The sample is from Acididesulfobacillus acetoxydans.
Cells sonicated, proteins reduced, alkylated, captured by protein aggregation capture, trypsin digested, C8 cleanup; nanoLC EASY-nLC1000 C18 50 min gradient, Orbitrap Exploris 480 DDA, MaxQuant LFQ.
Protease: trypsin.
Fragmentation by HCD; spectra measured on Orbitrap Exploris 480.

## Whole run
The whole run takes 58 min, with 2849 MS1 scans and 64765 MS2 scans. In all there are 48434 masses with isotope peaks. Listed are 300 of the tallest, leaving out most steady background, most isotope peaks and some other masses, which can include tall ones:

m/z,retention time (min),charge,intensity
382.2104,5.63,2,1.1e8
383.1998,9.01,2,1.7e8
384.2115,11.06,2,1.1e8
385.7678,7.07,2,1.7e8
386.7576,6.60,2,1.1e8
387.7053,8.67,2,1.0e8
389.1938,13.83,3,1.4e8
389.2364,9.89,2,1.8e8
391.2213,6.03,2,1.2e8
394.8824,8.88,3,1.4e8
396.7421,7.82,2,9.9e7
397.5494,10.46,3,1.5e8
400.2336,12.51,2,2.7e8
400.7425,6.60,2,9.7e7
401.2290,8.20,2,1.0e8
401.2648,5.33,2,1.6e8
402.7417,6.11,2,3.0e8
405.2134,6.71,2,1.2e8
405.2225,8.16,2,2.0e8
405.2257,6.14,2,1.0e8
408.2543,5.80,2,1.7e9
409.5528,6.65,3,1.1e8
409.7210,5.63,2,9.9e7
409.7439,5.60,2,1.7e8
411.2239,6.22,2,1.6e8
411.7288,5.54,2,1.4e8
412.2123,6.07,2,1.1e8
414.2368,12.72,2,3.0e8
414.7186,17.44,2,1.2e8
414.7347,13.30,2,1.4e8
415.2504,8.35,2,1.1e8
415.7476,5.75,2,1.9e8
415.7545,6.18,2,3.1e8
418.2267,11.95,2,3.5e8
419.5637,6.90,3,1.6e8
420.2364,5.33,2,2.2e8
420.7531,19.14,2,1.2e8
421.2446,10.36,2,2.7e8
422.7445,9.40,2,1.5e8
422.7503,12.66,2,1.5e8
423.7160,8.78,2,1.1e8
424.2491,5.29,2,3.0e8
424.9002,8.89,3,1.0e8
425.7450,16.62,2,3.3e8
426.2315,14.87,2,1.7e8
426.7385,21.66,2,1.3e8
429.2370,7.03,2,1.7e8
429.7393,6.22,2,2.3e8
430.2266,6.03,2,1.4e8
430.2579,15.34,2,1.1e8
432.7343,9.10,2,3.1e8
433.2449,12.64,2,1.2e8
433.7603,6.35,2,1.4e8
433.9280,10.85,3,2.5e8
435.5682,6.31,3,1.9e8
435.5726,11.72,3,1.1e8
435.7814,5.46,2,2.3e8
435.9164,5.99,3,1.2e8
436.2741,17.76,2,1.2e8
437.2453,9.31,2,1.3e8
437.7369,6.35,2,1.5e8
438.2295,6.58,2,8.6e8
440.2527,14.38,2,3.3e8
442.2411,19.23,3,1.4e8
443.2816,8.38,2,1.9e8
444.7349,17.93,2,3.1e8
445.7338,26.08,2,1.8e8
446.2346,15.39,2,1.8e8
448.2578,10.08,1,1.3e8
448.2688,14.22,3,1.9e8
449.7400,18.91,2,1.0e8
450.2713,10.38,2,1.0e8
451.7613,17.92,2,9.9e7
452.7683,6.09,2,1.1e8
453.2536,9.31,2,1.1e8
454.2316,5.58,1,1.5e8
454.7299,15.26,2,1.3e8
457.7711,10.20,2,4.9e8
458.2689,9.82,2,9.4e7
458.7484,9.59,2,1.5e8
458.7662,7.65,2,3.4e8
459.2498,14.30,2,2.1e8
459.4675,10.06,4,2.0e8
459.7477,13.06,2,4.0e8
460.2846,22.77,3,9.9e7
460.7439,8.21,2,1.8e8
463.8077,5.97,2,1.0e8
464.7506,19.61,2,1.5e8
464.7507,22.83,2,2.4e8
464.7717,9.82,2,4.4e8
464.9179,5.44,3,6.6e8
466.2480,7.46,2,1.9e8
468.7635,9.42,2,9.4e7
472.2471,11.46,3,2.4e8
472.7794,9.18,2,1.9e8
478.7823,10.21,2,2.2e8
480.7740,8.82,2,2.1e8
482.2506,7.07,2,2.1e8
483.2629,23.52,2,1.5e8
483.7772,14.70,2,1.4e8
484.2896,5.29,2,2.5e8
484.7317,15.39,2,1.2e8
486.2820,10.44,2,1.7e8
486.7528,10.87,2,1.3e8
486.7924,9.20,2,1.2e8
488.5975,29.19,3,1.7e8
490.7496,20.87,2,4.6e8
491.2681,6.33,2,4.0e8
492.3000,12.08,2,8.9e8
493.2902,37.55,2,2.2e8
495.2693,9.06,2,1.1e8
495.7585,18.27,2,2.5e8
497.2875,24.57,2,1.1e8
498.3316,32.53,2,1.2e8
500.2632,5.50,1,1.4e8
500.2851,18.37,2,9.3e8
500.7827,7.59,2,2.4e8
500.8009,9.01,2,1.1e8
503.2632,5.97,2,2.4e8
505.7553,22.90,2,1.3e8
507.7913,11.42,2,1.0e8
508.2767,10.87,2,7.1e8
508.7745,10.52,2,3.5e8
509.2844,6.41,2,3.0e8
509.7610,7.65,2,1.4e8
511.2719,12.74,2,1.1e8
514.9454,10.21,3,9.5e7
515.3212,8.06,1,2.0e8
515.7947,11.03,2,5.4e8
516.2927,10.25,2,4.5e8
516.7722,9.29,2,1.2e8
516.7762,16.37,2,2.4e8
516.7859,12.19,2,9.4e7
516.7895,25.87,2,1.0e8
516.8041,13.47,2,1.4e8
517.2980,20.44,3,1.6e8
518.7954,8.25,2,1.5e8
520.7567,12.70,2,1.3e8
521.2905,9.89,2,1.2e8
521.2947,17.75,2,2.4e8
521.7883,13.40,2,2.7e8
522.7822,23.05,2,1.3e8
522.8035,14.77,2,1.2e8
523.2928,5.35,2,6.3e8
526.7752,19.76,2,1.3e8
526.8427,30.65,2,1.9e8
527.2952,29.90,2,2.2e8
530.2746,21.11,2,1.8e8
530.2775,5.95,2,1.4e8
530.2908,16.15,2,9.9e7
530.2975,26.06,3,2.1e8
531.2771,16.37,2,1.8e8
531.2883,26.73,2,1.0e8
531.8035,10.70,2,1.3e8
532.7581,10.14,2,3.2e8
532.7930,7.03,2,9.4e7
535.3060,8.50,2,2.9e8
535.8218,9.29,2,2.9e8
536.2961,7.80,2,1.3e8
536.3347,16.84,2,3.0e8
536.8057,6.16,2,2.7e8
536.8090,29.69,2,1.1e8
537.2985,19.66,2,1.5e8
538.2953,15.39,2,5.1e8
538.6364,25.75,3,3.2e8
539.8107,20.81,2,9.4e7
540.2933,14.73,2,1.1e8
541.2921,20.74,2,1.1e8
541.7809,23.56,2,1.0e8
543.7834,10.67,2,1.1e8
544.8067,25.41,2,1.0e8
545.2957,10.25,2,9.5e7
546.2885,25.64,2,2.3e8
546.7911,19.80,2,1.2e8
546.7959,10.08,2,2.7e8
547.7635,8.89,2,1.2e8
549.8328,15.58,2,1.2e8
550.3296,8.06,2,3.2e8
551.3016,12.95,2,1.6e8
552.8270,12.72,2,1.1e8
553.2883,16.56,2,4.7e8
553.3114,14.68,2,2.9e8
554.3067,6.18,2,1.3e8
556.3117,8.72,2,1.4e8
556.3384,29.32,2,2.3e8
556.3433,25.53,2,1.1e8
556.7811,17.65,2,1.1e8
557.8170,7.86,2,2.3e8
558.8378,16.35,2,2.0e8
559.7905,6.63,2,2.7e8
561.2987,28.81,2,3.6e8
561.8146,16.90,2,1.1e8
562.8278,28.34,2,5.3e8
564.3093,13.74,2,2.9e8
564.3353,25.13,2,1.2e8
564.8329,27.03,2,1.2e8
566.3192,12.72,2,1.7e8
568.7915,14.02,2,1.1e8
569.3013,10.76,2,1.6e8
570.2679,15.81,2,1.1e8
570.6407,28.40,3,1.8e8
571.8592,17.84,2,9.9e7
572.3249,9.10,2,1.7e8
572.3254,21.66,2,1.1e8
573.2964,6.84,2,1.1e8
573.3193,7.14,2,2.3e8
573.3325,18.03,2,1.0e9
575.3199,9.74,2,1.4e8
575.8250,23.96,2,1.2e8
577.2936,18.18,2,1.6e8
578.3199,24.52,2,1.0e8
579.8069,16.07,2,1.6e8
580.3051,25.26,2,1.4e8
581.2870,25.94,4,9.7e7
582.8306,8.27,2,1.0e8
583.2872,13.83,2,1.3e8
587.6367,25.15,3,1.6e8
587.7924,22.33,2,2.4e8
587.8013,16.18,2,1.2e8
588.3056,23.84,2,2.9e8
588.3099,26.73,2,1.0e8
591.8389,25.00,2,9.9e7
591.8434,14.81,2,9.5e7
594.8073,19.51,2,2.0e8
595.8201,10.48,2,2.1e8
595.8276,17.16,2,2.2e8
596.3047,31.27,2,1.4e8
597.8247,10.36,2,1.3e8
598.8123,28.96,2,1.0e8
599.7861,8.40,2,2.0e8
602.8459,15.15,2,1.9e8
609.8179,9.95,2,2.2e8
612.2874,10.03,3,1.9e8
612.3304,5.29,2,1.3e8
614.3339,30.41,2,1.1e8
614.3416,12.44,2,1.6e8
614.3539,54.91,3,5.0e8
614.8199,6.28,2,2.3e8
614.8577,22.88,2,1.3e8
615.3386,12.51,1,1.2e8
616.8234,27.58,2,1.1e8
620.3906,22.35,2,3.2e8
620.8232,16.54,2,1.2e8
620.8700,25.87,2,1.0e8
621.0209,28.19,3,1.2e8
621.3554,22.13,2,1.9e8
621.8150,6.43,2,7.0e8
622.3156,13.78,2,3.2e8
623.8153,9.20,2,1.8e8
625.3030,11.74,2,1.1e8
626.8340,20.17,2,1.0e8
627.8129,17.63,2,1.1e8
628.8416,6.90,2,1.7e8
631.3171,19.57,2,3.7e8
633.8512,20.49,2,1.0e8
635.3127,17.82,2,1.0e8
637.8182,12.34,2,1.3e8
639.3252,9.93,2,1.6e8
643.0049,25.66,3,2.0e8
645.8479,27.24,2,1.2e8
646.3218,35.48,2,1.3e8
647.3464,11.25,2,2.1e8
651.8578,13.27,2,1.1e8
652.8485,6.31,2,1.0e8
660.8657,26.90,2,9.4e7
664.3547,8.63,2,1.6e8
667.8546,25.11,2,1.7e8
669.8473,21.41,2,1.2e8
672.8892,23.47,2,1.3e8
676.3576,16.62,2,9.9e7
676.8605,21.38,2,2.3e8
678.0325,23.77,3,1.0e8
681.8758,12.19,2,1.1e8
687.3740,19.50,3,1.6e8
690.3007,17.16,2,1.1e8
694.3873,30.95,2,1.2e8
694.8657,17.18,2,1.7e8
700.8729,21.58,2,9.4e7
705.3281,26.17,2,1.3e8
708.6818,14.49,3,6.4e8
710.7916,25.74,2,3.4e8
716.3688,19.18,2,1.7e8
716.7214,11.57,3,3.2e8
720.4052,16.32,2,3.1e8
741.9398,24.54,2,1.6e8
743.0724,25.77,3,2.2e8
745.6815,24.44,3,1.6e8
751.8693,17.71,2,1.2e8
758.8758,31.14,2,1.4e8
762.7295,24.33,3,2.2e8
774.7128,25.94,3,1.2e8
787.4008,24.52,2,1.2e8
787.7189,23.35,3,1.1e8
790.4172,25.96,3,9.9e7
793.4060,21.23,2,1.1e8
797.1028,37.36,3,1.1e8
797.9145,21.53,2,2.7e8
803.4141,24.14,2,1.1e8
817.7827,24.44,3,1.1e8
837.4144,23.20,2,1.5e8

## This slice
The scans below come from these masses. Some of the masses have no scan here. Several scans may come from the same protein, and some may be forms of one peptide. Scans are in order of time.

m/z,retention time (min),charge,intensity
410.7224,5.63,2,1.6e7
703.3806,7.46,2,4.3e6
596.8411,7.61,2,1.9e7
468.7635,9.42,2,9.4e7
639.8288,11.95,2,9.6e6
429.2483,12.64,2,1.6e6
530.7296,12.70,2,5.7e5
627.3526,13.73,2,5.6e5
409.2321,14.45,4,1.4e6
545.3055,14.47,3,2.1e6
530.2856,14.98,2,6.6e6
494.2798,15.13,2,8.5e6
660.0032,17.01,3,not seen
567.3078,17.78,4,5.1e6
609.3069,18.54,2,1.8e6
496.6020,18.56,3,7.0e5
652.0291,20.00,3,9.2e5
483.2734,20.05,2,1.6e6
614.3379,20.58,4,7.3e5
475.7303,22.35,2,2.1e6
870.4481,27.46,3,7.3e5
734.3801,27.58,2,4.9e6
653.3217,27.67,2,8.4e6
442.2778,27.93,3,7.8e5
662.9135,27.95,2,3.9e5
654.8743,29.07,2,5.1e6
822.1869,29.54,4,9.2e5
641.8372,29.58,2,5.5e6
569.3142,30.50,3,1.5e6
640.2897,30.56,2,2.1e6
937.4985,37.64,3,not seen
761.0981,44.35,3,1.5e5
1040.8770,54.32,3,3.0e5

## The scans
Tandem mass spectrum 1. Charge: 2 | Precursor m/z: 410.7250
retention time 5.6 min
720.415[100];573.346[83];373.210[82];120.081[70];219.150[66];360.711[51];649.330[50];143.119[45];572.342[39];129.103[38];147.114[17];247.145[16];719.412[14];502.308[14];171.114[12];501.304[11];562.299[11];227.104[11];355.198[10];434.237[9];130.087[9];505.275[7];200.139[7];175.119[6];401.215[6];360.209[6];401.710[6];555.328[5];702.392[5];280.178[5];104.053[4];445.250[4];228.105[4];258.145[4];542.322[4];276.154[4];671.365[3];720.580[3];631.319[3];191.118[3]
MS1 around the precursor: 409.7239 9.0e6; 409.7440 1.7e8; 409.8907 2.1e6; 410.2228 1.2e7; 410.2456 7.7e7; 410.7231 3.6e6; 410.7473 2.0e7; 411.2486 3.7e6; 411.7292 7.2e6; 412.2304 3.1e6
Labelled peaks:
y1 175.119
y4 434.237
y5 505.275
y6 562.299
y7 649.330
b2 171.114
b3 258.145
y7-H2O 631.319
a2 143.119
p-H2O²⁺ 401.215
p-NH3²⁺ 401.710
Best hit: GISGATASR selected as M+1
Certainty: almost certain
Source protein: Uncharacterized ACR, COG1993 (DEACI_2098, A0A8S0WYD9)

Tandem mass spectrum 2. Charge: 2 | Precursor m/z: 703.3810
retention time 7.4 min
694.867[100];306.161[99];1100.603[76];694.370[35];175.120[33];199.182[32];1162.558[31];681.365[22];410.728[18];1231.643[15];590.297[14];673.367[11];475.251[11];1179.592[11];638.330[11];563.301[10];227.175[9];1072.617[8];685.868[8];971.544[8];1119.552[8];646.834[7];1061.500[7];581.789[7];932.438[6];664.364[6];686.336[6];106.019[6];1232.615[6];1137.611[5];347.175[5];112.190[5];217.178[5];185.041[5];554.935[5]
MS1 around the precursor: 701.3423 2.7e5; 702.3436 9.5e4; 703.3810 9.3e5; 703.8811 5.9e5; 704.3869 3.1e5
Labelled peaks:
y1 175.120
y2 306.161
y4 563.301
y6²⁺ 410.728
y7²⁺ 475.251
y9 1179.592
y9²⁺ 590.297
y10²⁺ 646.834
b2 227.175
b8 971.544
b9 1100.603
b10 1231.643
y8-NH3 1061.500
y9-NH3 1162.558
y9-NH3²⁺ 581.789
y10-NH3²⁺ 638.330
a2 199.182
p-H2O²⁺ 694.370
p-NH3²⁺ 694.867
Best hit: IITEETRKEMR
Certainty: almost certain
Source protein: Ketol-acid reductoisomerase (NADP(+)) (ilvC, A0A8S0XBV1)

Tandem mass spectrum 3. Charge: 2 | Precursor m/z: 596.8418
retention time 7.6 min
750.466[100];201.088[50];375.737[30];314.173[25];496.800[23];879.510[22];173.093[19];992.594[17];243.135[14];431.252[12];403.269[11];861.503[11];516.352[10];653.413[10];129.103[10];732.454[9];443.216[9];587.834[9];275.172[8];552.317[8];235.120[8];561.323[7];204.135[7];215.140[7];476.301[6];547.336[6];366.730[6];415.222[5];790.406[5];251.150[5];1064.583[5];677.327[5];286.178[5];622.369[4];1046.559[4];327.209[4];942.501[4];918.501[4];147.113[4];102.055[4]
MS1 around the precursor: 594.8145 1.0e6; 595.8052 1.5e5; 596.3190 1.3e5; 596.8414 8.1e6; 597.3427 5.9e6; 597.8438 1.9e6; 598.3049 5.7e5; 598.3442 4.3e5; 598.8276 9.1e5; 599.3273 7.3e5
Labelled peaks:
y1 147.113
y2 204.135
y3 275.172
y4 403.269
y5 516.352
y6 653.413
y6²⁺ 327.209
y7 750.466
y7²⁺ 375.737
y8 879.510
y9 992.594
y9²⁺ 496.800
y10²⁺ 561.323
b2 201.088
b3 314.173
b4 443.216
b6 677.327
b7 790.406
b8 918.501
b10 1046.559
y1-H2O 129.103
y8-H2O 861.503
y8-H2O²⁺ 431.252
y10-H2O²⁺ 552.317
a2 173.093
a3 286.178
a4 415.222
p-H2O²⁺ 587.834
int EI-CO 215.140
int PH 235.120
int EI 243.135
int HL 251.150
int PHLK 476.301
int PHLKA 547.336
imm E 102.055
Best hit: AEIEPHLKAGK
Certainty: almost certain
Source protein: Ketol-acid reductoisomerase (NADP(+)) (ilvC, A0A8S0XBV1)

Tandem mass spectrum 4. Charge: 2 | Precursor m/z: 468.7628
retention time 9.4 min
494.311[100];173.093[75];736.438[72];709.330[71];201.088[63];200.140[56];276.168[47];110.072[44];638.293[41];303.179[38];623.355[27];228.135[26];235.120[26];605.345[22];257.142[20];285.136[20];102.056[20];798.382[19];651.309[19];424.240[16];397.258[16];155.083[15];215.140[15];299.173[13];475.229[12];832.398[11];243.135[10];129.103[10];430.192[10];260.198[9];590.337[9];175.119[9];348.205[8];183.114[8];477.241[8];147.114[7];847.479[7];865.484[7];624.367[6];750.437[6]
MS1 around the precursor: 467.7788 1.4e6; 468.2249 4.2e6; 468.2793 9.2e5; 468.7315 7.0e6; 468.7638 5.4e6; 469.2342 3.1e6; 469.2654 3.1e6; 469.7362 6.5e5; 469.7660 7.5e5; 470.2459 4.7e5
Against scan 3, this peptide measures about 256.16 Da lighter. The peaks in common include scan 3's b2 and y1. Moved by the same mass: scan 3's y5 to 260.198 (y2 here), y6 to 397.258 (y3 here), y7 to 494.311 (y4 here), y8 to 623.355 (y5 here), y9 to 736.438 (y6 here).
Labelled peaks:
y1 147.114
y2 260.198
y3 397.258
y4 494.311
y5 623.355
y6 736.438
y7 865.484
b2 201.088
y1-H2O 129.103
y5-H2O 605.345
y5-H2O²⁺ 303.179
y7-H2O 847.479
y7-H2O²⁺ 424.240
a2 173.093
int EI-CO 215.140
int PH 235.120
int EI 243.135
int PHL 348.205
imm E 102.056
imm H 110.072
Best hit: AEIEPHLK
Certainty: almost certain
Source protein: Ketol-acid reductoisomerase (NADP(+)) (ilvC, A0A8S0XBV1)
Another precursor seems to contribute: NLAYGDQR (2+), giving y1 175.119, b2 228.135, b3 299.173, y4 475.229, y5 638.293, y6 709.330

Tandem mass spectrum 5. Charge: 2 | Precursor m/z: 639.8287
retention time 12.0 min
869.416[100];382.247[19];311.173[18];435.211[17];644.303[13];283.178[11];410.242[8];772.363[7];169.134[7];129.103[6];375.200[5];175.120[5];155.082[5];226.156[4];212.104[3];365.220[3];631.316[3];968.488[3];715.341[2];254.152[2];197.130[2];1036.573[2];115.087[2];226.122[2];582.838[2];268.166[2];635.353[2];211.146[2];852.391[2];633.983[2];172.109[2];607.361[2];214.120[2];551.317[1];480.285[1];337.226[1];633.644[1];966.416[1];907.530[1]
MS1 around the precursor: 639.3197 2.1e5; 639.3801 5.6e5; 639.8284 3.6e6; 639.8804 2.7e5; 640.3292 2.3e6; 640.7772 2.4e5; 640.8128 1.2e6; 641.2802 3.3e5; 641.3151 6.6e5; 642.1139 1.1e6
Labelled peaks:
y1 175.120
y3 375.200
y6 644.303
y7 715.341
y8 772.363
y9 869.416
y9²⁺ 435.211
y10 968.488
b3 214.120
b4 311.173
b5 410.242
b8 635.353
y9-NH3 852.391
a2 129.103
a4 283.178
a5 382.247
a8 607.361
p-NH3²⁺ 631.316
int GP 155.082
int PV-CO 169.134
int PV 197.130
int GGP 212.104
int PGA 226.122
int GPV 254.152
Best hit: VGGPVPGAPGDAER
Certainty: almost certain
Source protein: Heme exporter protein C (DEACI_1032, A0A8S0W752)

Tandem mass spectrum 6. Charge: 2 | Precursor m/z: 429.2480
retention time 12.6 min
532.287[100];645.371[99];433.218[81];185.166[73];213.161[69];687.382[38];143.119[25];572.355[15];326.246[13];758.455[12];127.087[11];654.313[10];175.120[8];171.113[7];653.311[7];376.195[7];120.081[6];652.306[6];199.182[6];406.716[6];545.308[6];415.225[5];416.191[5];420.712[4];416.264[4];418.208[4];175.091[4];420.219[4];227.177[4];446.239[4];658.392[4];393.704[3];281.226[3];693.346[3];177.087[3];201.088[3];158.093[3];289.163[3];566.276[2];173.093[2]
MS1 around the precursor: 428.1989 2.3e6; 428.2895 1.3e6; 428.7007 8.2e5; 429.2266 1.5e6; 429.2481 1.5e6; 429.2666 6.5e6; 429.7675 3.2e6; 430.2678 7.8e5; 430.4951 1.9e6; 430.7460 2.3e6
Labelled peaks:
y1 175.120
y3 416.264
y5 572.355
y6 687.382
b2 171.113
y1-NH3 158.093
a2 143.119
Best hit: AVDGVQLR
Certainty: about even
Source protein: N-acetylmuramoyl-L-alanine amidase LytC (DEACI_1688, A0A8S0X7F6), if the peptide is right
Another precursor seems to contribute: VLIVGSGGR (2+), giving b2 213.161, y3 289.163, b3 326.246, y4 376.195, y5 433.218, y6 532.287, y7 645.371, y8 758.455

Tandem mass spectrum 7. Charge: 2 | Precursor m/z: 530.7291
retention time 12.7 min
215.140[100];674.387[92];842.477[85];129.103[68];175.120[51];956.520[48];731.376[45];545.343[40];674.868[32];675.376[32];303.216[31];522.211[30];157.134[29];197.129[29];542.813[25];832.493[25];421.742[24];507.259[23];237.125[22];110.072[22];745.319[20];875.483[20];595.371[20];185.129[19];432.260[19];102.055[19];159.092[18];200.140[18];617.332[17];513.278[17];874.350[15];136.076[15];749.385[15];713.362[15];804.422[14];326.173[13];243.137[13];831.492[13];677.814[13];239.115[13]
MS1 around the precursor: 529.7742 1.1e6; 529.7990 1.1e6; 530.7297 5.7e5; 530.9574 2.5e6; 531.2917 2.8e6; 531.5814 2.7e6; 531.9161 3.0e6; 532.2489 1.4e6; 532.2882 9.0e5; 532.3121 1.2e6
Labelled peaks:
y1 175.120
y6 745.319
y7 874.350
p-NH3²⁺ 522.211
imm E 102.055
imm H 110.072
imm W 159.092
Best hit: WEMMHNGR
Certainty: highly likely
Source protein: Conserved protein with an ATPase domain (DEACI_1744, A0A8S0X0G8)
Another precursor seems to contribute: EITYKNPAELEKR (3+), giving y2 303.216, y3 432.260, y4 545.343, y5 674.387, b6 749.385, y7 842.477, y8 956.520

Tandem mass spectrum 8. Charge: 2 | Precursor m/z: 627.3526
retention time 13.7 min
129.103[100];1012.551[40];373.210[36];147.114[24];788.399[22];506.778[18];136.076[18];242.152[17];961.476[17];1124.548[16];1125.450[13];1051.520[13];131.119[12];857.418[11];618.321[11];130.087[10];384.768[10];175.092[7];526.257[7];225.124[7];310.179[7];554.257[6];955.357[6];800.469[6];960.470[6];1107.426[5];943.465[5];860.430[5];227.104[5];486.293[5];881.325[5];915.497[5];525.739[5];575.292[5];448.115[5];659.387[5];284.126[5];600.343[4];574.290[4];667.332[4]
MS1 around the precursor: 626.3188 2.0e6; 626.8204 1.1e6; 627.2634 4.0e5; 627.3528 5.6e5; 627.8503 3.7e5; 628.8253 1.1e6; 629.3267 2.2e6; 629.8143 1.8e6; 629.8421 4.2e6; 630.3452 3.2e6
Labelled peaks:
y1 147.114
y8 800.469
y9 915.497
y10 1012.551
y10²⁺ 506.778
b2 242.152
y1-H2O 129.103
y1-NH3 130.087
b2-NH3 225.124
int PDA 284.126
Best hit: IQPDAAQAIAQK
Certainty: highly likely
Source protein: Propeptide PepSY amd peptidase M4 (DEACI_1129, A0A8S0XAY7)

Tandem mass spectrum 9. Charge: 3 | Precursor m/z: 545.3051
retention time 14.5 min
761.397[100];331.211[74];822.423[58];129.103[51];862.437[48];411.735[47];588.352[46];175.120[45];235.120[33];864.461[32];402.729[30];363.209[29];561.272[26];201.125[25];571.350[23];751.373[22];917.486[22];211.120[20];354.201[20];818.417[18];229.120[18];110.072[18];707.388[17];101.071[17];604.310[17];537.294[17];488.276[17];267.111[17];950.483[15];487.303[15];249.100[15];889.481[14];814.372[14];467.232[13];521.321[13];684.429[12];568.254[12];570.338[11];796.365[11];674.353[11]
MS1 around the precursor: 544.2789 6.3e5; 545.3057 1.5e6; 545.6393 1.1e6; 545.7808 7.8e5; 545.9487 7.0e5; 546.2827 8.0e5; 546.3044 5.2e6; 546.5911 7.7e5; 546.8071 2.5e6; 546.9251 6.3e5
Labelled peaks:
y1 175.120
y4 521.321
y6 707.388
y6²⁺ 354.201
y7 822.423
y8 950.483
b5 571.350
b6 684.429
y8-NH3²⁺ 467.232
imm Q 101.071
Best hit: KVLTEIQN[+0.9840]GEFAKR
Certainty: highly likely
Source protein: Ketol-acid reductoisomerase (NADP(+)) (ilvC, A0A8S0XBV1)

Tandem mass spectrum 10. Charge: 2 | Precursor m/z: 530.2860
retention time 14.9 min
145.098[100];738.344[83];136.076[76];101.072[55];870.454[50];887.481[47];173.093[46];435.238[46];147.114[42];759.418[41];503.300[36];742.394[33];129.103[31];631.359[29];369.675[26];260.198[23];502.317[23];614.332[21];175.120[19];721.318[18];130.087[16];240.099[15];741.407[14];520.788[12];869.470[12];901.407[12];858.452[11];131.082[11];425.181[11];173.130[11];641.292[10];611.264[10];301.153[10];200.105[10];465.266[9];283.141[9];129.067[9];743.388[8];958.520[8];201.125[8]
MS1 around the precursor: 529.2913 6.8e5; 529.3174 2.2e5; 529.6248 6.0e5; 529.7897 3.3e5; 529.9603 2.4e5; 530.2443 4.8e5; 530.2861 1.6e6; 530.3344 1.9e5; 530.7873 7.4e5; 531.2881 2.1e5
Labelled peaks:
y1 147.114
y2 260.198
y4 503.300
y5 631.359
y6 759.418
y7 887.481
y8 958.520
b2 173.093
b3 301.153
y1-H2O 129.103
y1-NH3 130.087
y5-NH3 614.332
y6-NH3 742.394
y7-NH3 870.454
b3-H2O 283.141
a2 145.098
int AQ 200.105
imm Q 101.072
Best hit: TAQQQGWLK
Certainty: almost certain
Source protein: Propeptide PepSY amd peptidase M4 (DEACI_1129, A0A8S0XAY7)

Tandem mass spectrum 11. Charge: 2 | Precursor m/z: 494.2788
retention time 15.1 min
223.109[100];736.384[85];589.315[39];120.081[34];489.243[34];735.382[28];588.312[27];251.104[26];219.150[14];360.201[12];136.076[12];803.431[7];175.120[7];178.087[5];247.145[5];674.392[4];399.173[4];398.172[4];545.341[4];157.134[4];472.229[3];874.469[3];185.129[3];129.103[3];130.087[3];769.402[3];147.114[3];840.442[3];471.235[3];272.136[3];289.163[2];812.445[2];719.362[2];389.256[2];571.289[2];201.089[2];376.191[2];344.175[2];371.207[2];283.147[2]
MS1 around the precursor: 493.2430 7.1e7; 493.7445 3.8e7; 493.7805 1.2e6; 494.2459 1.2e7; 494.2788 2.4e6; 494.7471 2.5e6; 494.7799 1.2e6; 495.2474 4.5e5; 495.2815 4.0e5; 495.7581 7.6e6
Labelled peaks:
y1 175.120
y3 389.256
y5 545.341
y6 674.392
y7 803.431
y8 874.469
b2 185.129
a2 157.134
Best hit: LAEEGVTLR
Certainty: highly likely
Source protein: Glucose-specific phosphotransferase enzyme IIA component (DEACI_2007, A0A8S0WZY5)
Another precursor seems to contribute: SYFVEANR (2+), giving b2 251.104, y2 289.163, y3 360.201, b3 398.172, y4 489.243, y5 588.312, y6 735.382

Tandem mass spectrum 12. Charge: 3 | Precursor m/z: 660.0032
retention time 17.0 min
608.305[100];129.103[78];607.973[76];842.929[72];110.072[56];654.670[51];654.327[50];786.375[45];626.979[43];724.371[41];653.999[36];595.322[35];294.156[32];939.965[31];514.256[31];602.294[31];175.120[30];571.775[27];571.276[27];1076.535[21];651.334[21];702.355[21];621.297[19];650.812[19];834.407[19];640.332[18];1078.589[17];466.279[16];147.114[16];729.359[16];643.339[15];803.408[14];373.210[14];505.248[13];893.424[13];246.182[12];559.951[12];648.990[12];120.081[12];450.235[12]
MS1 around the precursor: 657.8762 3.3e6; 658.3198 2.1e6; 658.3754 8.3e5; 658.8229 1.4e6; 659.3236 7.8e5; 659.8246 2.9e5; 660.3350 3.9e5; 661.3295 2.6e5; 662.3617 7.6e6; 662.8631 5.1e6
Labelled peaks:
y1 175.120
y3 466.279
y4 595.322
y5 724.371
y10²⁺ 650.812
y12²⁺ 786.375
y13²⁺ 842.929
y14³⁺ 607.973
y15²⁺ 939.965
y15³⁺ 626.979
b3 294.156
b9²⁺ 514.256
b10²⁺ 571.276
y13-NH3²⁺ 834.407
b9-H2O²⁺ 505.248
b15-H2O²⁺ 893.424
a2 129.103
p-H2O³⁺ 653.999
p-NH3³⁺ 654.327
imm H 110.072
b10²⁺ isotope 571.775
y14³⁺ isotope 608.305
Best hit: VGHIDRGYENLEEKYR
Certainty: almost certain
Source protein: UDP-N-acetylglucosamine 1-carboxyvinyltransferase (murA, A0A8S0Y4E0)

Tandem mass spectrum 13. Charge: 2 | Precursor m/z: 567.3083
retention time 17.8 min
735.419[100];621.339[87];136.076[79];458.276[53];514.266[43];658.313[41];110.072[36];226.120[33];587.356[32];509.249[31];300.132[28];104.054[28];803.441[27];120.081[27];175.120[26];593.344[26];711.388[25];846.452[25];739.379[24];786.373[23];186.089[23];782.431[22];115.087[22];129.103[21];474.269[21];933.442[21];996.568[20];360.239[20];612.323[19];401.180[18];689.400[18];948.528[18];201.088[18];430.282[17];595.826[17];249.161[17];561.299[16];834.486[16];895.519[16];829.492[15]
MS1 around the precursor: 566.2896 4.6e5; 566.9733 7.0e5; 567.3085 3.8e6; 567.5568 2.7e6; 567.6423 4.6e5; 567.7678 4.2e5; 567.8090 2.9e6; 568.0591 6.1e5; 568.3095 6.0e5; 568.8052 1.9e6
Labelled peaks:
y1 175.120
y4 509.249
y6 735.419
y7 834.486
y8 948.528
b2 186.089
b3 300.132
imm Y 136.076
Best hit: ANNVLLYGNR
Certainty: almost certain
Source protein: Conserved protein with an ATPase domain (DEACI_1744, A0A8S0X0G8)
Another precursor seems to contribute: RSTIYPQMVGHTIAVHDGRK (4+), giving y3 360.239, b4 458.276, y5 612.323, b5 621.339, y6 711.388, y7 782.431, b7 846.452, y8 895.519, y9 996.568

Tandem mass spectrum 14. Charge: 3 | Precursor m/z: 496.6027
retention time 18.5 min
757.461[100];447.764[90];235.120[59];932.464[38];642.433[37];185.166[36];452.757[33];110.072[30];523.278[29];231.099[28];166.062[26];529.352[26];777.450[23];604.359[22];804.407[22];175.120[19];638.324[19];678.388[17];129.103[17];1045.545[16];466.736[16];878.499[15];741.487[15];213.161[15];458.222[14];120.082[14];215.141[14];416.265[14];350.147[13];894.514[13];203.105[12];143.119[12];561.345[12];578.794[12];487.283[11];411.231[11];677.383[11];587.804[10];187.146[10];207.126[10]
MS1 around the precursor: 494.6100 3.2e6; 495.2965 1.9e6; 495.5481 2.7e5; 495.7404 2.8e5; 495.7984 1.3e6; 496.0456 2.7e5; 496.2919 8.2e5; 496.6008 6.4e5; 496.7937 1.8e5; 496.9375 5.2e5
Labelled peaks:
y1 175.120
y7 804.407
y8 932.464
y8²⁺ 466.736
y9 1045.545
y9²⁺ 523.278
y10²⁺ 587.804
y11²⁺ 638.324
b2 213.161
y8-NH3²⁺ 458.222
y10-H2O²⁺ 578.794
a2 185.166
imm F 120.082
Best hit: VLTEIQN[-17.0265]GEFAKR
Certainty: more likely than not
Alternative assignments: VLTEIQ[-17.0265]NGEFAKR, less likely
Source protein: Ketol-acid reductoisomerase (NADP(+)) (ilvC, A0A8S0XBV1), if the peptide is right

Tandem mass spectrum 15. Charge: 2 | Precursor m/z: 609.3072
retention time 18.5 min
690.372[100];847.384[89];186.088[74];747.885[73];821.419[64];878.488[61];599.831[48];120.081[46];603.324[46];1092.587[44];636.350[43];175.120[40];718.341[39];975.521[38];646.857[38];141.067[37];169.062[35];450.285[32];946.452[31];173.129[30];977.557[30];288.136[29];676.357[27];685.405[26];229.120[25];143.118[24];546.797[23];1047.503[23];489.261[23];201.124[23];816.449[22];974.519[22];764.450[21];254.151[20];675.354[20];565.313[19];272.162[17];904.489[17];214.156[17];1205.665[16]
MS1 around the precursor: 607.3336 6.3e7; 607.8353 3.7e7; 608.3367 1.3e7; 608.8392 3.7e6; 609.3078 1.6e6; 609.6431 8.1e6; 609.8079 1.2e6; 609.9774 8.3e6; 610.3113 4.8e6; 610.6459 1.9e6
Labelled peaks:
y1 175.120
y6 718.341
y7 847.384
y8 946.452
y9 1047.503
b3 272.162
b3-H2O 254.151
a2 143.118
Best hit: GLTVEDGELER
Certainty: almost certain
Source protein: Conserved protein with an ATPase domain (DEACI_1744, A0A8S0X0G8)

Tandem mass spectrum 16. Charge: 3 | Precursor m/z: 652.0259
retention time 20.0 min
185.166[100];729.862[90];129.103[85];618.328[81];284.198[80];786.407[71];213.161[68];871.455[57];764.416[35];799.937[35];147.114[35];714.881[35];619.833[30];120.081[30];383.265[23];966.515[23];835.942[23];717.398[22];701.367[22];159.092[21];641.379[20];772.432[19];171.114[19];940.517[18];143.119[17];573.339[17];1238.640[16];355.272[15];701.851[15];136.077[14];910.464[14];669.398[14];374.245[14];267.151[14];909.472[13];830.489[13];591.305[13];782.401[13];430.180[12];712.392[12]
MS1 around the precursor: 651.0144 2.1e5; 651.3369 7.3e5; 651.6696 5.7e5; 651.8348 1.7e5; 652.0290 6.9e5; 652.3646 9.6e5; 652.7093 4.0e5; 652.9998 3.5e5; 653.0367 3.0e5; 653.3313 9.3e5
Labelled peaks:
y1 147.114
y3 374.245
y5 573.339
y7 772.432
y9 966.515
y11²⁺ 591.305
y12 1238.640
y14²⁺ 729.862
y15²⁺ 786.407
y16²⁺ 835.942
y17²⁺ 871.455
b2 213.161
b3 284.198
b4 383.265
y1-H2O 129.103
b13-H2O²⁺ 618.328
b16-NH3²⁺ 782.401
a2 185.166
a4 355.272
int AV-CO 143.119
int AV 171.114
imm Y 136.077
Best hit: VIAVLGYGSQGHAQAQNLK
Certainty: almost certain
Source protein: Ketol-acid reductoisomerase (NADP(+)) (ilvC, A0A8S0XBV1)

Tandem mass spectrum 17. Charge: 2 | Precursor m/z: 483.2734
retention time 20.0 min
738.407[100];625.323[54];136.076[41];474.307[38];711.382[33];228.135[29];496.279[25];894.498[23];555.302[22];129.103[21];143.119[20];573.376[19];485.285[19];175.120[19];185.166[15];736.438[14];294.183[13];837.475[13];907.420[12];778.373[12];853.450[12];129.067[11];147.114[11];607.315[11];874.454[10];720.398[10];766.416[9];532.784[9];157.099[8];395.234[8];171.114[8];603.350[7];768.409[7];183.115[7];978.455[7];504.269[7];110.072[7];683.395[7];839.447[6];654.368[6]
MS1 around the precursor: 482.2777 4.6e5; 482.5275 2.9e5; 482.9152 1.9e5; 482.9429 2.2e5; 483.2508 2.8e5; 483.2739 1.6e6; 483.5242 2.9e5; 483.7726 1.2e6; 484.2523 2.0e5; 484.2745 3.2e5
Labelled peaks:
y1 147.114
y2 294.183
y3 395.234
y4 496.279
y5 625.323
y6 738.407
y7 837.475
y8 894.498
b2 129.067
b3 228.135
y1-H2O 129.103
y5-H2O 607.315
y6-H2O 720.398
int GV 157.099
Best hit: AGVLETTFK
Certainty: almost certain
Source protein: Ketol-acid reductoisomerase (NADP(+)) (ilvC, A0A8S0XBV1)
Another precursor seems to contribute: GRLASPEYVSIVR (3+), giving y1 175.120, y4 474.307, b5 485.285, y5 573.376, b7 711.382, y6 736.438

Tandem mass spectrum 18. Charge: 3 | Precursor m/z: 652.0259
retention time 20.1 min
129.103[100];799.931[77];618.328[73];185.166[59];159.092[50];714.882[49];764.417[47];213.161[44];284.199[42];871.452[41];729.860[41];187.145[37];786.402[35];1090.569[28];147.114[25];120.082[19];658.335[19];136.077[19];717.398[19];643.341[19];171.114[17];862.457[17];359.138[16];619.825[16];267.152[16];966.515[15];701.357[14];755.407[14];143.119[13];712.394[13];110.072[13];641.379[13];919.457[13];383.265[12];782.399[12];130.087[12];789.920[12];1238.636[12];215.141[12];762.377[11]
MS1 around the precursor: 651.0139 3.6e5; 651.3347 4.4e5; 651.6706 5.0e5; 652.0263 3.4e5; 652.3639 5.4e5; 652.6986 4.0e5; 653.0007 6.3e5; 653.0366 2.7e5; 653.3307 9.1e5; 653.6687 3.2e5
The same precursor as scan 16 and at about the same time. Recurring here: that scan's b3, b4, y1, y9, y12, y14²⁺, y15²⁺ and y17²⁺.
Labelled peaks:
y1 147.114
y9 966.515
y12 1238.636
y12²⁺ 619.825
y13²⁺ 701.357
y14²⁺ 729.860
y15²⁺ 786.402
y17²⁺ 871.452
b2 213.161
b3 284.199
b4 383.265
y1-H2O 129.103
y1-NH3 130.087
y7-NH3 755.407
y17-H2O²⁺ 862.457
b13-H2O²⁺ 618.328
b16-NH3²⁺ 782.399
a2 185.166
int AV-CO 143.119
int AV 171.114
imm H 110.072
imm Y 136.077
Best hit: VIAVLGYGSQGHAQAQNLK
Certainty: highly likely
Source protein: Ketol-acid reductoisomerase (NADP(+)) (ilvC, A0A8S0XBV1)

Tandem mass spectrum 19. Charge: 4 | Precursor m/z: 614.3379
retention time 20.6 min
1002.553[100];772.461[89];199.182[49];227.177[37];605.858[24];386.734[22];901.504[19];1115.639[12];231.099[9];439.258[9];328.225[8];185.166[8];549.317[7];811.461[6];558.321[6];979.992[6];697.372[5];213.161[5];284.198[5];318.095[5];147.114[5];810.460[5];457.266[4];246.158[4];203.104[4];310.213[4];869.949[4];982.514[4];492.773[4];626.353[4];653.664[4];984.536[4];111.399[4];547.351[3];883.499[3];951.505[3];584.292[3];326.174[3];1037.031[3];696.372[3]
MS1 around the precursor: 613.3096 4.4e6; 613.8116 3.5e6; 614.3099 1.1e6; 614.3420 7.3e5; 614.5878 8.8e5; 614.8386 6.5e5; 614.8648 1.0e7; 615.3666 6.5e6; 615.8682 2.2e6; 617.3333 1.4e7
Compared with scan 16, this peptide measures about 500.27 Da heavier. Shared peaks include that scan's b2, b3 and y1. Moved by the same mass, divided by the ion's charge: scan 16's y14²⁺ to 979.992 (y19²⁺ here).
Labelled peaks:
y1 147.114
y17²⁺ 869.949
y19²⁺ 979.992
y19³⁺ 653.664
b2 213.161
b3 284.198
y13-H2O²⁺ 696.372
a2 185.166
Best hit: VIAVLGYGSQGHAQAQNLKDSGLK
Certainty: highly likely
Source protein: Ketol-acid reductoisomerase (NADP(+)) (ilvC, A0A8S0XBV1)
Another precursor seems to contribute: ILTEPQSSLIK (2+), giving b2 227.177, b3 328.225, b4 457.266, y5 547.351, y7 772.461, y8 901.504, y9 1002.553, y10 1115.639

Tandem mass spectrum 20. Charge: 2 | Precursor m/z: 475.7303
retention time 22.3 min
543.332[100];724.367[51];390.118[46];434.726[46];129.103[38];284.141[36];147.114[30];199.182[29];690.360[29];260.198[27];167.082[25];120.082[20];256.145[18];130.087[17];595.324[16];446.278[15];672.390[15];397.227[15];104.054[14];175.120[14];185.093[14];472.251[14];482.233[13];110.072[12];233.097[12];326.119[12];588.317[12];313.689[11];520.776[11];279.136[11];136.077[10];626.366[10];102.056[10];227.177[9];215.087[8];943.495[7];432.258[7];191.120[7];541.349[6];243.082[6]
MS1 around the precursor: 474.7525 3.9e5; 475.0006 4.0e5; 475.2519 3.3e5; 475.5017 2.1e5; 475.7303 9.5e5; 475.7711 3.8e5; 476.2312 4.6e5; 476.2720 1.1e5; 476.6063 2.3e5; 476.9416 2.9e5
Labelled peaks:
y1 147.114
y2 260.198
y3 446.278
y4 543.332
y1-H2O 129.103
y1-NH3 130.087
y5-CH4SO 626.366
b2-H2O 243.082
b3-H2O 390.118
a1 102.056
a2 233.097
int PWL 397.227
imm M 104.054
Best hit: EMM[+15.9949]PWLK
Certainty: almost certain
Source protein: Ketol-acid reductoisomerase (NADP(+)) (ilvC, A0A8S0XBV1)

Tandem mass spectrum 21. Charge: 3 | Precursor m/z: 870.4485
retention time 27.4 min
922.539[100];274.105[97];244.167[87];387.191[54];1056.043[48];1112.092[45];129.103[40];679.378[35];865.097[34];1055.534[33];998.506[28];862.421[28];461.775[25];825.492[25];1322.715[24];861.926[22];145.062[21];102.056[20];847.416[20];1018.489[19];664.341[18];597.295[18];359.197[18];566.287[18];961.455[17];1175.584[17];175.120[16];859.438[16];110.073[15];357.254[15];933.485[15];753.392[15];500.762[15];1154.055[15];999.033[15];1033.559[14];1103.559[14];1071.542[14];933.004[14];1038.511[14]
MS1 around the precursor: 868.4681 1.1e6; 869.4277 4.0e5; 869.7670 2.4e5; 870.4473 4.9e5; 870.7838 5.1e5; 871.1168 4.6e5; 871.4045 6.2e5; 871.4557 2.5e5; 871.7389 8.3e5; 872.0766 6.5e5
Labelled peaks:
y2 244.167
y3 357.254
y8 825.492
y9 922.539
y9²⁺ 461.775
y13 1322.715
y17²⁺ 933.004
y18²⁺ 998.506
y19²⁺ 1055.534
y20²⁺ 1112.092
b2 145.062
b3 274.105
b4 387.191
y1-H2O 129.103
y10-NH3 1033.559
y20-NH3²⁺ 1103.559
b6-NH3 597.295
b18-NH3²⁺ 961.455
a4 359.197
imm E 102.056
y19²⁺ isotope 1056.043
Best hit: SGEILNMNNWKGTNQPGPSVQIPK
Certainty: highly likely
Source protein: Propeptide PepSY amd peptidase M4 (DEACI_1129, A0A8S0XAY7)

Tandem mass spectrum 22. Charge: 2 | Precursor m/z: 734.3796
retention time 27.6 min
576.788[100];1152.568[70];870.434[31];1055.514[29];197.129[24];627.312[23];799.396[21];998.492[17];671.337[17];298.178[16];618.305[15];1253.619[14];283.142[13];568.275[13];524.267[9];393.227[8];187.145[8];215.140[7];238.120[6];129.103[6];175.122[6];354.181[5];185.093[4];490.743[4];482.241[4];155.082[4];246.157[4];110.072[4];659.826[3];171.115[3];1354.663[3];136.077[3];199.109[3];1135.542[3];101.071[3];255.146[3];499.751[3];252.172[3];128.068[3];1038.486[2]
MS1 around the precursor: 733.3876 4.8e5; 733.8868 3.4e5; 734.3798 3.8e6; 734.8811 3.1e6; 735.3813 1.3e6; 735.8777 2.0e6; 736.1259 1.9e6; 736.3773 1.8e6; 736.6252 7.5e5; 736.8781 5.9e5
Labelled peaks:
y1 175.122
y2 246.157
y3 393.227
y4 524.267
y5 671.337
y6 799.396
y7 870.434
y8 998.492
y8²⁺ 499.751
y9 1055.514
y10 1152.568
y10²⁺ 576.788
y11 1253.619
y11²⁺ 627.312
y12 1354.663
b2 215.140
y9-NH3 1038.486
y10-NH3 1135.542
y10-NH3²⁺ 568.275
y11-H2O²⁺ 618.305
b2-H2O 197.129
b3-H2O 298.178
a2 187.145
int PG 155.082
int TP-CO 171.115
int TP 199.109
int PGQ 283.142
int PGQA 354.181
int PGQAQ 482.241
imm Q 101.071
Best hit: ITTPGQAQFMFAR
Certainty: almost certain
Source protein: Propeptide PepSY amd peptidase M4 (DEACI_1129, A0A8S0XAY7)

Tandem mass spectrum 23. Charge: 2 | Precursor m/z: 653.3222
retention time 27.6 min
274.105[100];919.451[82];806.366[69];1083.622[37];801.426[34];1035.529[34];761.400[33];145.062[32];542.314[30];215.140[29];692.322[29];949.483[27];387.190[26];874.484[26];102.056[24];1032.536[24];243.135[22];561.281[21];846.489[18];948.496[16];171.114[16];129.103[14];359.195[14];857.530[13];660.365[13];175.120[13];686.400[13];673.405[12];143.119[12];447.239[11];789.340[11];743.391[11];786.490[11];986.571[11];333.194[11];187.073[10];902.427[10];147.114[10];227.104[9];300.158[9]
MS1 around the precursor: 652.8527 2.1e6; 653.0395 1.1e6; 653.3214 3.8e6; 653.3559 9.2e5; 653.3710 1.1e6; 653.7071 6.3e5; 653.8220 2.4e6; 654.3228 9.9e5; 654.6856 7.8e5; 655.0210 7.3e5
Relative to scan 21, the neutral mass is about 1303.69 Da lighter. The peaks in common include scan 21's b2, b3 and b4.
Labelled peaks:
y1 147.114
y2 333.194
y3 447.239
y4 561.281
y5 692.322
y6 806.366
y7 919.451
y8 1032.536
b2 145.062
b3 274.105
b4 387.190
y1-H2O 129.103
y6-NH3 789.340
y7-NH3 902.427
a4 359.195
int GE 187.073
int EI-CO 215.140
int EI 243.135
int GEI 300.158
imm E 102.056
Best hit: SGEILNMNNWK
Certainty: almost certain
Source protein: Propeptide PepSY amd peptidase M4 (DEACI_1129, A0A8S0XAY7)
Another precursor seems to contribute: RFVAGETLPEALEQIKR (3+), giving y1 175.120, y5 673.405, b7 761.400, y6 786.490, y7 857.530, b8 874.484, y8 986.571, y9 1083.622

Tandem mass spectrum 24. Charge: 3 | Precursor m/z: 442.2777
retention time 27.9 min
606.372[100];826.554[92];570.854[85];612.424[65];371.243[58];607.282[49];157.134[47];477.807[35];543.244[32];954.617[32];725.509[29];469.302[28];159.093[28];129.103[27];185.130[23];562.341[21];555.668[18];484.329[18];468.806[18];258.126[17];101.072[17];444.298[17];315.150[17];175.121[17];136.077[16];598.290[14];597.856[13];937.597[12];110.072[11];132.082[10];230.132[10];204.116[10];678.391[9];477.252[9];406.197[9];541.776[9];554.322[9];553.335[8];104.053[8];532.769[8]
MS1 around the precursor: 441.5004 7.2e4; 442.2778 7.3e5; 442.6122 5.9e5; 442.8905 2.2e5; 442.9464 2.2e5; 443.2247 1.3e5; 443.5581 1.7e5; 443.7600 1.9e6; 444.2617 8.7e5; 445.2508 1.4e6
Labelled peaks:
y1 175.121
y3 371.243
y4 484.329
y5 612.424
y6 725.509
y7 826.554
y8 954.617
y8²⁺ 477.807
y9²⁺ 570.854
y10²⁺ 606.372
b2 185.130
y8-NH3 937.597
y8-H2O²⁺ 468.806
y8-NH3²⁺ 469.302
y9-NH3²⁺ 562.341
y10-NH3²⁺ 597.856
a2 157.134
int AW-CO 230.132
int AW 258.126
int WQ 315.150
imm Q 101.072
imm W 159.093
Best hit: LAWQTIKIPVR
Certainty: almost certain
Source protein: Quaternary amine transport ATP-binding protein (DEACI_1281, A0A8S0W2D5)

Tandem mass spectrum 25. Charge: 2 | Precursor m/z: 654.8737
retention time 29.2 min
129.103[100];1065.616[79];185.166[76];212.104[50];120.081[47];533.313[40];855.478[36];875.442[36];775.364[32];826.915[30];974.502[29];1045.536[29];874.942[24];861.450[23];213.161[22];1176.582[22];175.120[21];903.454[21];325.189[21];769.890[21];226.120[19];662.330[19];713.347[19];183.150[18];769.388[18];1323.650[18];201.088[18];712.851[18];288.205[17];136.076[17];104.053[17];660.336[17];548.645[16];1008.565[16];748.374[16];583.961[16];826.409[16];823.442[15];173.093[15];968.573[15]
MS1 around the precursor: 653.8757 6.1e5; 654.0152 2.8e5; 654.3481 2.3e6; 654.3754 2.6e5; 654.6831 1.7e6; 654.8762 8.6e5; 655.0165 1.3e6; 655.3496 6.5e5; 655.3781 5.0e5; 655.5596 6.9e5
Labelled peaks:
y1 175.120
y2 288.205
y6 855.478
y8 1065.616
y8²⁺ 533.313
b2-H2O 226.120
imm Y 136.076
Best hit: DKPLYQYLIR
Certainty: almost certain
Source protein: Uncharacterized ACR, COG1993 (DEACI_2098, A0A8S0WYD9)
Another precursor seems to contribute: VIPNLTFMAAKDENELR (3+), giving b2 213.161, y5 660.336, y6 775.364, y7 903.454, y8 974.502, y9 1045.536, y10 1176.582, y11 1323.650

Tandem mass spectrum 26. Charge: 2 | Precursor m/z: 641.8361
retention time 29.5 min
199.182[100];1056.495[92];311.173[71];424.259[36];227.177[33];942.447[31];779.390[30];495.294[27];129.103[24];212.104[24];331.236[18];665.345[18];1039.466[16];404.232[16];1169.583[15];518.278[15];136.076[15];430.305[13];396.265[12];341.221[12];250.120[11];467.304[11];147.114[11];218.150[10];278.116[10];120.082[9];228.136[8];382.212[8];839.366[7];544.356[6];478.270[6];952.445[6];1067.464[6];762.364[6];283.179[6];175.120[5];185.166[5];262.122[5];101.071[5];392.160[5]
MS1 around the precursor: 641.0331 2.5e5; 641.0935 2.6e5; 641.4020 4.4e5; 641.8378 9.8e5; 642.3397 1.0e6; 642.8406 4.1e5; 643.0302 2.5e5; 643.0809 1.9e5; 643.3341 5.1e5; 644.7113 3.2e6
Labelled peaks:
y1 147.114
y2 218.150
y3 404.232
y4 518.278
y5 665.345
y6 779.390
y7 942.447
y8 1056.495
y9 1169.583
b2 227.177
b3 341.221
y1-H2O 129.103
y6-NH3 762.364
y8-NH3 1039.466
a2 199.182
int IN 228.136
int NY-CO 250.120
int NF 262.122
int NY 278.116
int NYN 392.160
imm F 120.082
imm Y 136.076
Best hit: IINYNFNWAK
Certainty: almost certain
Source protein: Propeptide PepSY amd peptidase M4 (DEACI_1129, A0A8S0XAY7)

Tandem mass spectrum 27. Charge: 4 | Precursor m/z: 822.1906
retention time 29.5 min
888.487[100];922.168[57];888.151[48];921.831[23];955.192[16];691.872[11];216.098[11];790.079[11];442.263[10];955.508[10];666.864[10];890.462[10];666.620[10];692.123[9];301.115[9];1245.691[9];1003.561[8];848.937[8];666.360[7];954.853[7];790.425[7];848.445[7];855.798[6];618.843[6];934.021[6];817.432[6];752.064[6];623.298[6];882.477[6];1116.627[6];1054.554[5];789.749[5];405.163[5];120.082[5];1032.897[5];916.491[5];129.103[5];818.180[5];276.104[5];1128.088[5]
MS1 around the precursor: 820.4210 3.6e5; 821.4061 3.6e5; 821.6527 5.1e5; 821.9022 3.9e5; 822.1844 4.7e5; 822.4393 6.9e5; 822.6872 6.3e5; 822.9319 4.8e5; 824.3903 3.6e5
Labelled peaks:
y8²⁺ 442.263
y17²⁺ 934.021
y21³⁺ 752.064
y22³⁺ 789.749
y24³⁺ 855.798
y25³⁺ 888.151
y26³⁺ 921.831
y27³⁺ 954.853
y29³⁺ 1032.897
b3 276.104
b6 623.298
b4-H2O 405.163
p-H2O⁴⁺ 817.432
int NAD 301.115
imm F 120.082
y22³⁺ isotope 790.079
y25³⁺ isotope 888.487
y26³⁺ isotope 922.168
y27³⁺ isotope 955.192
Best hit: GMSFVTPVVISNADKVAEMRPGDRPVVEAGR selected as M+1
Certainty: more likely than not
Alternative assignments: GMSFVTPVVISN[+0.9840]ADKVAEMRPGDRPVVEAGR, less likely
Source protein: Glucose-specific phosphotransferase enzyme IIA component (DEACI_2007, A0A8S0WZY5), if the peptide is right

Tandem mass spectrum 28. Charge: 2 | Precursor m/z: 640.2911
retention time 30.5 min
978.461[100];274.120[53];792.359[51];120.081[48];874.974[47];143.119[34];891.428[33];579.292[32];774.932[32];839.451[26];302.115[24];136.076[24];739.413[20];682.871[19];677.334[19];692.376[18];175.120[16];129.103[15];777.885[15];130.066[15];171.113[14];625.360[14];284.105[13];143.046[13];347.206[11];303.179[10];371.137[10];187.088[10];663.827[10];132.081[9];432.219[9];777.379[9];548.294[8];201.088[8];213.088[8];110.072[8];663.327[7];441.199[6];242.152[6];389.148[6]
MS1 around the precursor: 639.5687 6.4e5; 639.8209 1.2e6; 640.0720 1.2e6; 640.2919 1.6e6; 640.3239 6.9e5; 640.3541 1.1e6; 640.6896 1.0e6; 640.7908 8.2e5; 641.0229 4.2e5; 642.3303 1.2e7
Labelled peaks:
y1 175.120
y4 548.294
y5 677.334
y6 792.359
y7 891.428
y8 978.461
b2 302.115
b3 389.148
b2-H2O 284.105
b3-H2O 371.137
a2 274.120
Best hit: DWSVDEELMR
Certainty: almost certain
Source protein: UDP-N-acetylglucosamine 1-carboxyvinyltransferase (murA, A0A8S0Y4E0)

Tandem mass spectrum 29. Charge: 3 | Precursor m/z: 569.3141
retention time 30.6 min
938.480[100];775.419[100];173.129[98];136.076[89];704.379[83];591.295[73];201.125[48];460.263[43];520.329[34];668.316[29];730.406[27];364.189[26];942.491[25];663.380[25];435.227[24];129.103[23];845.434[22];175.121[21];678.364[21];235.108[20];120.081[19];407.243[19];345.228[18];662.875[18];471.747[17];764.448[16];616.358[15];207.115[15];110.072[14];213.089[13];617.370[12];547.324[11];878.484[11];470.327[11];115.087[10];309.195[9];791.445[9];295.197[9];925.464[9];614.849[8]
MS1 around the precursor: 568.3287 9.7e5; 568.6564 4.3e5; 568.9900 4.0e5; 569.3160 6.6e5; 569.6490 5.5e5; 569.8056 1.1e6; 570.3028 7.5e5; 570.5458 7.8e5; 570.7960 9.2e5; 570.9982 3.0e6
Labelled peaks:
y1 175.121
y5 616.358
y6 730.406
y7 845.434
y8 942.491
y8²⁺ 471.747
b4 407.243
b5 520.329
b6²⁺ 309.195
b7 764.448
y8-NH3 925.464
imm H 110.072
imm F 120.081
Best hit: LVHGIPFPDNGVWVR
Certainty: almost certain
Source protein: Propeptide PepSY amd peptidase M4 (DEACI_1129, A0A8S0XAY7)
Another precursor seems to contribute: SLYAIMDVAR (2+), giving b2 201.125, y3 345.228, b3 364.189, b4 435.227, y5 591.295, y6 704.379, y7 775.419, y8 938.480

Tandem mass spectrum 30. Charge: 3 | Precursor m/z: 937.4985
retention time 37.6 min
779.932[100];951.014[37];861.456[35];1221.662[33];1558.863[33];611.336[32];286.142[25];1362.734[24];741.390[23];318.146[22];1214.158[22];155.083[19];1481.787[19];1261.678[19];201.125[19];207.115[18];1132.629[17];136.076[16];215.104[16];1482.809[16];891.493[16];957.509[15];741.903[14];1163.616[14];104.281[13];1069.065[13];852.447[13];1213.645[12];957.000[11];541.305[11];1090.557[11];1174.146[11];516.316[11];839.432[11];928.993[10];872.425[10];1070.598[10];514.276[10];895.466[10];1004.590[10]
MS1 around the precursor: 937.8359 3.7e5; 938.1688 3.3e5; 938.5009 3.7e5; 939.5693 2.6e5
Labelled peaks:
y12 1221.662
y12²⁺ 611.336
y14 1481.787
y14²⁺ 741.390
y18²⁺ 957.000
y23²⁺ 1213.645
b2 215.104
b3 286.142
int YPG 318.146
imm Y 136.076
y18²⁺ isotope 957.509
Best hit: VDAVTGELLGFNLPYPGPGEGKPVIDR
Certainty: about even
Source protein: Propeptide PepSY amd peptidase M4 (DEACI_1129, A0A8S0XAY7), if the peptide is right

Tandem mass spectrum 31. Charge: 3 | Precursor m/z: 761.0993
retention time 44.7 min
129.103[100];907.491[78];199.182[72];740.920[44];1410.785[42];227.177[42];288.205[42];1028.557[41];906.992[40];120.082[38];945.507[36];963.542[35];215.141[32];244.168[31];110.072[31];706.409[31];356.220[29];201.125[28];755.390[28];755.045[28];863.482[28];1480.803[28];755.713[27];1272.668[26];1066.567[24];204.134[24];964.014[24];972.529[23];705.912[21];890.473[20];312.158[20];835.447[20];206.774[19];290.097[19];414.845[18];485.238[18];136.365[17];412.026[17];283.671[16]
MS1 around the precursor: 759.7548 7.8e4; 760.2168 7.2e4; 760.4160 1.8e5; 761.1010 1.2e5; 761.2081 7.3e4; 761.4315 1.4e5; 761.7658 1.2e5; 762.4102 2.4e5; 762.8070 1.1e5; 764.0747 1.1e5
Labelled peaks:
y12 1410.785
y12²⁺ 705.912
y15²⁺ 863.482
y16²⁺ 906.992
y17²⁺ 963.542
b2 227.177
b3 356.220
y1-H2O 129.103
a2 199.182
y12²⁺ isotope 706.409
y16²⁺ isotope 907.491
Best hit: LLELSSDLPIVLEVVDRNEK
Certainty: highly likely
Source protein: Uncharacterized ACR, COG1993 (DEACI_2098, A0A8S0WYD9)

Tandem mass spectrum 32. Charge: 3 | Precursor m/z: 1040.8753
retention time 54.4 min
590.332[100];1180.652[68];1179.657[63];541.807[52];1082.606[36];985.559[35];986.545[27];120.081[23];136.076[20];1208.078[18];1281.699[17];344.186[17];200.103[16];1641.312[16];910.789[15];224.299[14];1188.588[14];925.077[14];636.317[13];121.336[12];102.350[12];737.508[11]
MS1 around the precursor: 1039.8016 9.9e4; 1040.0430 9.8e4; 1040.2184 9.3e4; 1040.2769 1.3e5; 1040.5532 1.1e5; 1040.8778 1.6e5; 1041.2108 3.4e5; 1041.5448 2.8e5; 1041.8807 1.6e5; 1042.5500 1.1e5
Labelled peaks:
y10 985.559
y11 1082.606
y11²⁺ 541.807
y12 1179.657
y12²⁺ 590.332
b2 200.103
int TLE 344.186
imm F 120.081
imm Y 136.076
y12 isotope 1180.652
Best hit: AQASFLNNPMLTLEYFTPPPFGPLAAGQK
Certainty: about even
Source protein: Propeptide PepSY amd peptidase M4 (DEACI_1129, A0A8S0XAY7), if the peptide is right

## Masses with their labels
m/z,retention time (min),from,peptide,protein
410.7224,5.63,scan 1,GISGATASR selected as M+1,"Uncharacterized ACR, COG1993 (A0A8S0WYD9)"
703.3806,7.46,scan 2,IITEETRKEMR,ilvC
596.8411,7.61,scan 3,AEIEPHLKAGK,ilvC
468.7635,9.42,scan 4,AEIEPHLK,ilvC
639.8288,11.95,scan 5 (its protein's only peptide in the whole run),VGGPVPGAPGDAER,Heme exporter protein C (A0A8S0W752) (rests on one peptide)
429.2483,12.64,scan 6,AVDGVQLR (uncertain),"N-acetylmuramoyl-L-alanine amidase LytC (A0A8S0X7F6), if the peptide is right"
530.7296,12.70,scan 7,WEMMHNGR,Conserved protein with an ATPase domain (A0A8S0X0G8)
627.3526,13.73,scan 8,IQPDAAQAIAQK,Propeptide PepSY amd peptidase M4 (A0A8S0XAY7)
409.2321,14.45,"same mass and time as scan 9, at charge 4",KVLTEIQN[+0.9840]GEFAKR,ilvC
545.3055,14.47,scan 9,KVLTEIQN[+0.9840]GEFAKR,ilvC
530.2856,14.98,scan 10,TAQQQGWLK,Propeptide PepSY amd peptidase M4 (A0A8S0XAY7)
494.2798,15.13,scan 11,LAEEGVTLR,Glucose-specific phosphotransferase enzyme IIA component (A0A8S0WZY5)
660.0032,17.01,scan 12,VGHIDRGYENLEEKYR,murA
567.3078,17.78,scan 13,ANNVLLYGNR,Conserved protein with an ATPase domain (A0A8S0X0G8)
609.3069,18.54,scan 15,GLTVEDGELER,Conserved protein with an ATPase domain (A0A8S0X0G8)
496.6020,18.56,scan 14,VLTEIQN[-17.0265]GEFAKR (uncertain),"ilvC, if the peptide is right"
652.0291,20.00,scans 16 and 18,VIAVLGYGSQGHAQAQNLK,ilvC
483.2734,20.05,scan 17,AGVLETTFK,ilvC
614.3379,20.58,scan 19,VIAVLGYGSQGHAQAQNLKDSGLK,ilvC
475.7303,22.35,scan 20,EMM[+15.9949]PWLK,ilvC
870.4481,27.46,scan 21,SGEILNMNNWKGTNQPGPSVQIPK,Propeptide PepSY amd peptidase M4 (A0A8S0XAY7)
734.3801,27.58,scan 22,ITTPGQAQFMFAR,Propeptide PepSY amd peptidase M4 (A0A8S0XAY7)
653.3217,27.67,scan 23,SGEILNMNNWK,Propeptide PepSY amd peptidase M4 (A0A8S0XAY7)
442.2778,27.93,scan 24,LAWQTIKIPVR,Quaternary amine transport ATP-binding protein (A0A8S0W2D5)
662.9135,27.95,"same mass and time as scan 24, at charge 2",LAWQTIKIPVR,Quaternary amine transport ATP-binding protein (A0A8S0W2D5)
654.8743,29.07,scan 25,DKPLYQYLIR,"Uncharacterized ACR, COG1993 (A0A8S0WYD9)"
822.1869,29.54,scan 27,GMSFVTPVVISNADKVAEMRPGDRPVVEAGR selected as M+1 (uncertain),"Glucose-specific phosphotransferase enzyme IIA component (A0A8S0WZY5), if the peptide is right"
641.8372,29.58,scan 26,IINYNFNWAK,Propeptide PepSY amd peptidase M4 (A0A8S0XAY7)
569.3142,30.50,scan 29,LVHGIPFPDNGVWVR,Propeptide PepSY amd peptidase M4 (A0A8S0XAY7)
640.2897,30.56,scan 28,DWSVDEELMR,murA
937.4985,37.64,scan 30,VDAVTGELLGFNLPYPGPGEGKPVIDR (uncertain),"Propeptide PepSY amd peptidase M4 (A0A8S0XAY7), if the peptide is right"
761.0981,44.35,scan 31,LLELSSDLPIVLEVVDRNEK,"Uncharacterized ACR, COG1993 (A0A8S0WYD9)"
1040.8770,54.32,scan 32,AQASFLNNPMLTLEYFTPPPFGPLAAGQK (uncertain),"Propeptide PepSY amd peptidase M4 (A0A8S0XAY7), if the peptide is right"

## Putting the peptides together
- Scans 1, 25 and 31: 3 peptides of Uncharacterized ACR, COG1993 (DEACI_2098, A0A8S0WYD9). These scans cover residues 20-29, 35-43 and 59-78 of its 108 residues.
- Scans 2, 3, 4, 9, 16, 17, 18, 19 and 20: 8 peptides of Ketol-acid reductoisomerase (NADP(+)) (ilvC, A0A8S0XBV1). These scans cover residues 19-42, 92-102, 177-185, 266-290 and 323-329 of its 333 residues. Scan 14 may belong here too.
- Scans 7, 13 and 15: 3 peptides of Conserved protein with an ATPase domain (DEACI_1744, A0A8S0X0G8). These scans cover residues 361-370, 517-527 and 532-539 of its 582 residues.
- Scans 8, 10, 21, 22, 23, 26 and 29: 7 peptides of Propeptide PepSY amd peptidase M4 (DEACI_1129, A0A8S0XAY7). These scans cover residues 121-156, 196-210, 390-402, 501-510 and 663-671 of its 762 residues. Scans 30 and 32 may belong here too.
- Scans 12 and 28: 2 peptides of UDP-N-acetylglucosamine 1-carboxyvinyltransferase (murA, A0A8S0Y4E0). These scans cover residues 82-91 and 393-408 of its 419 residues.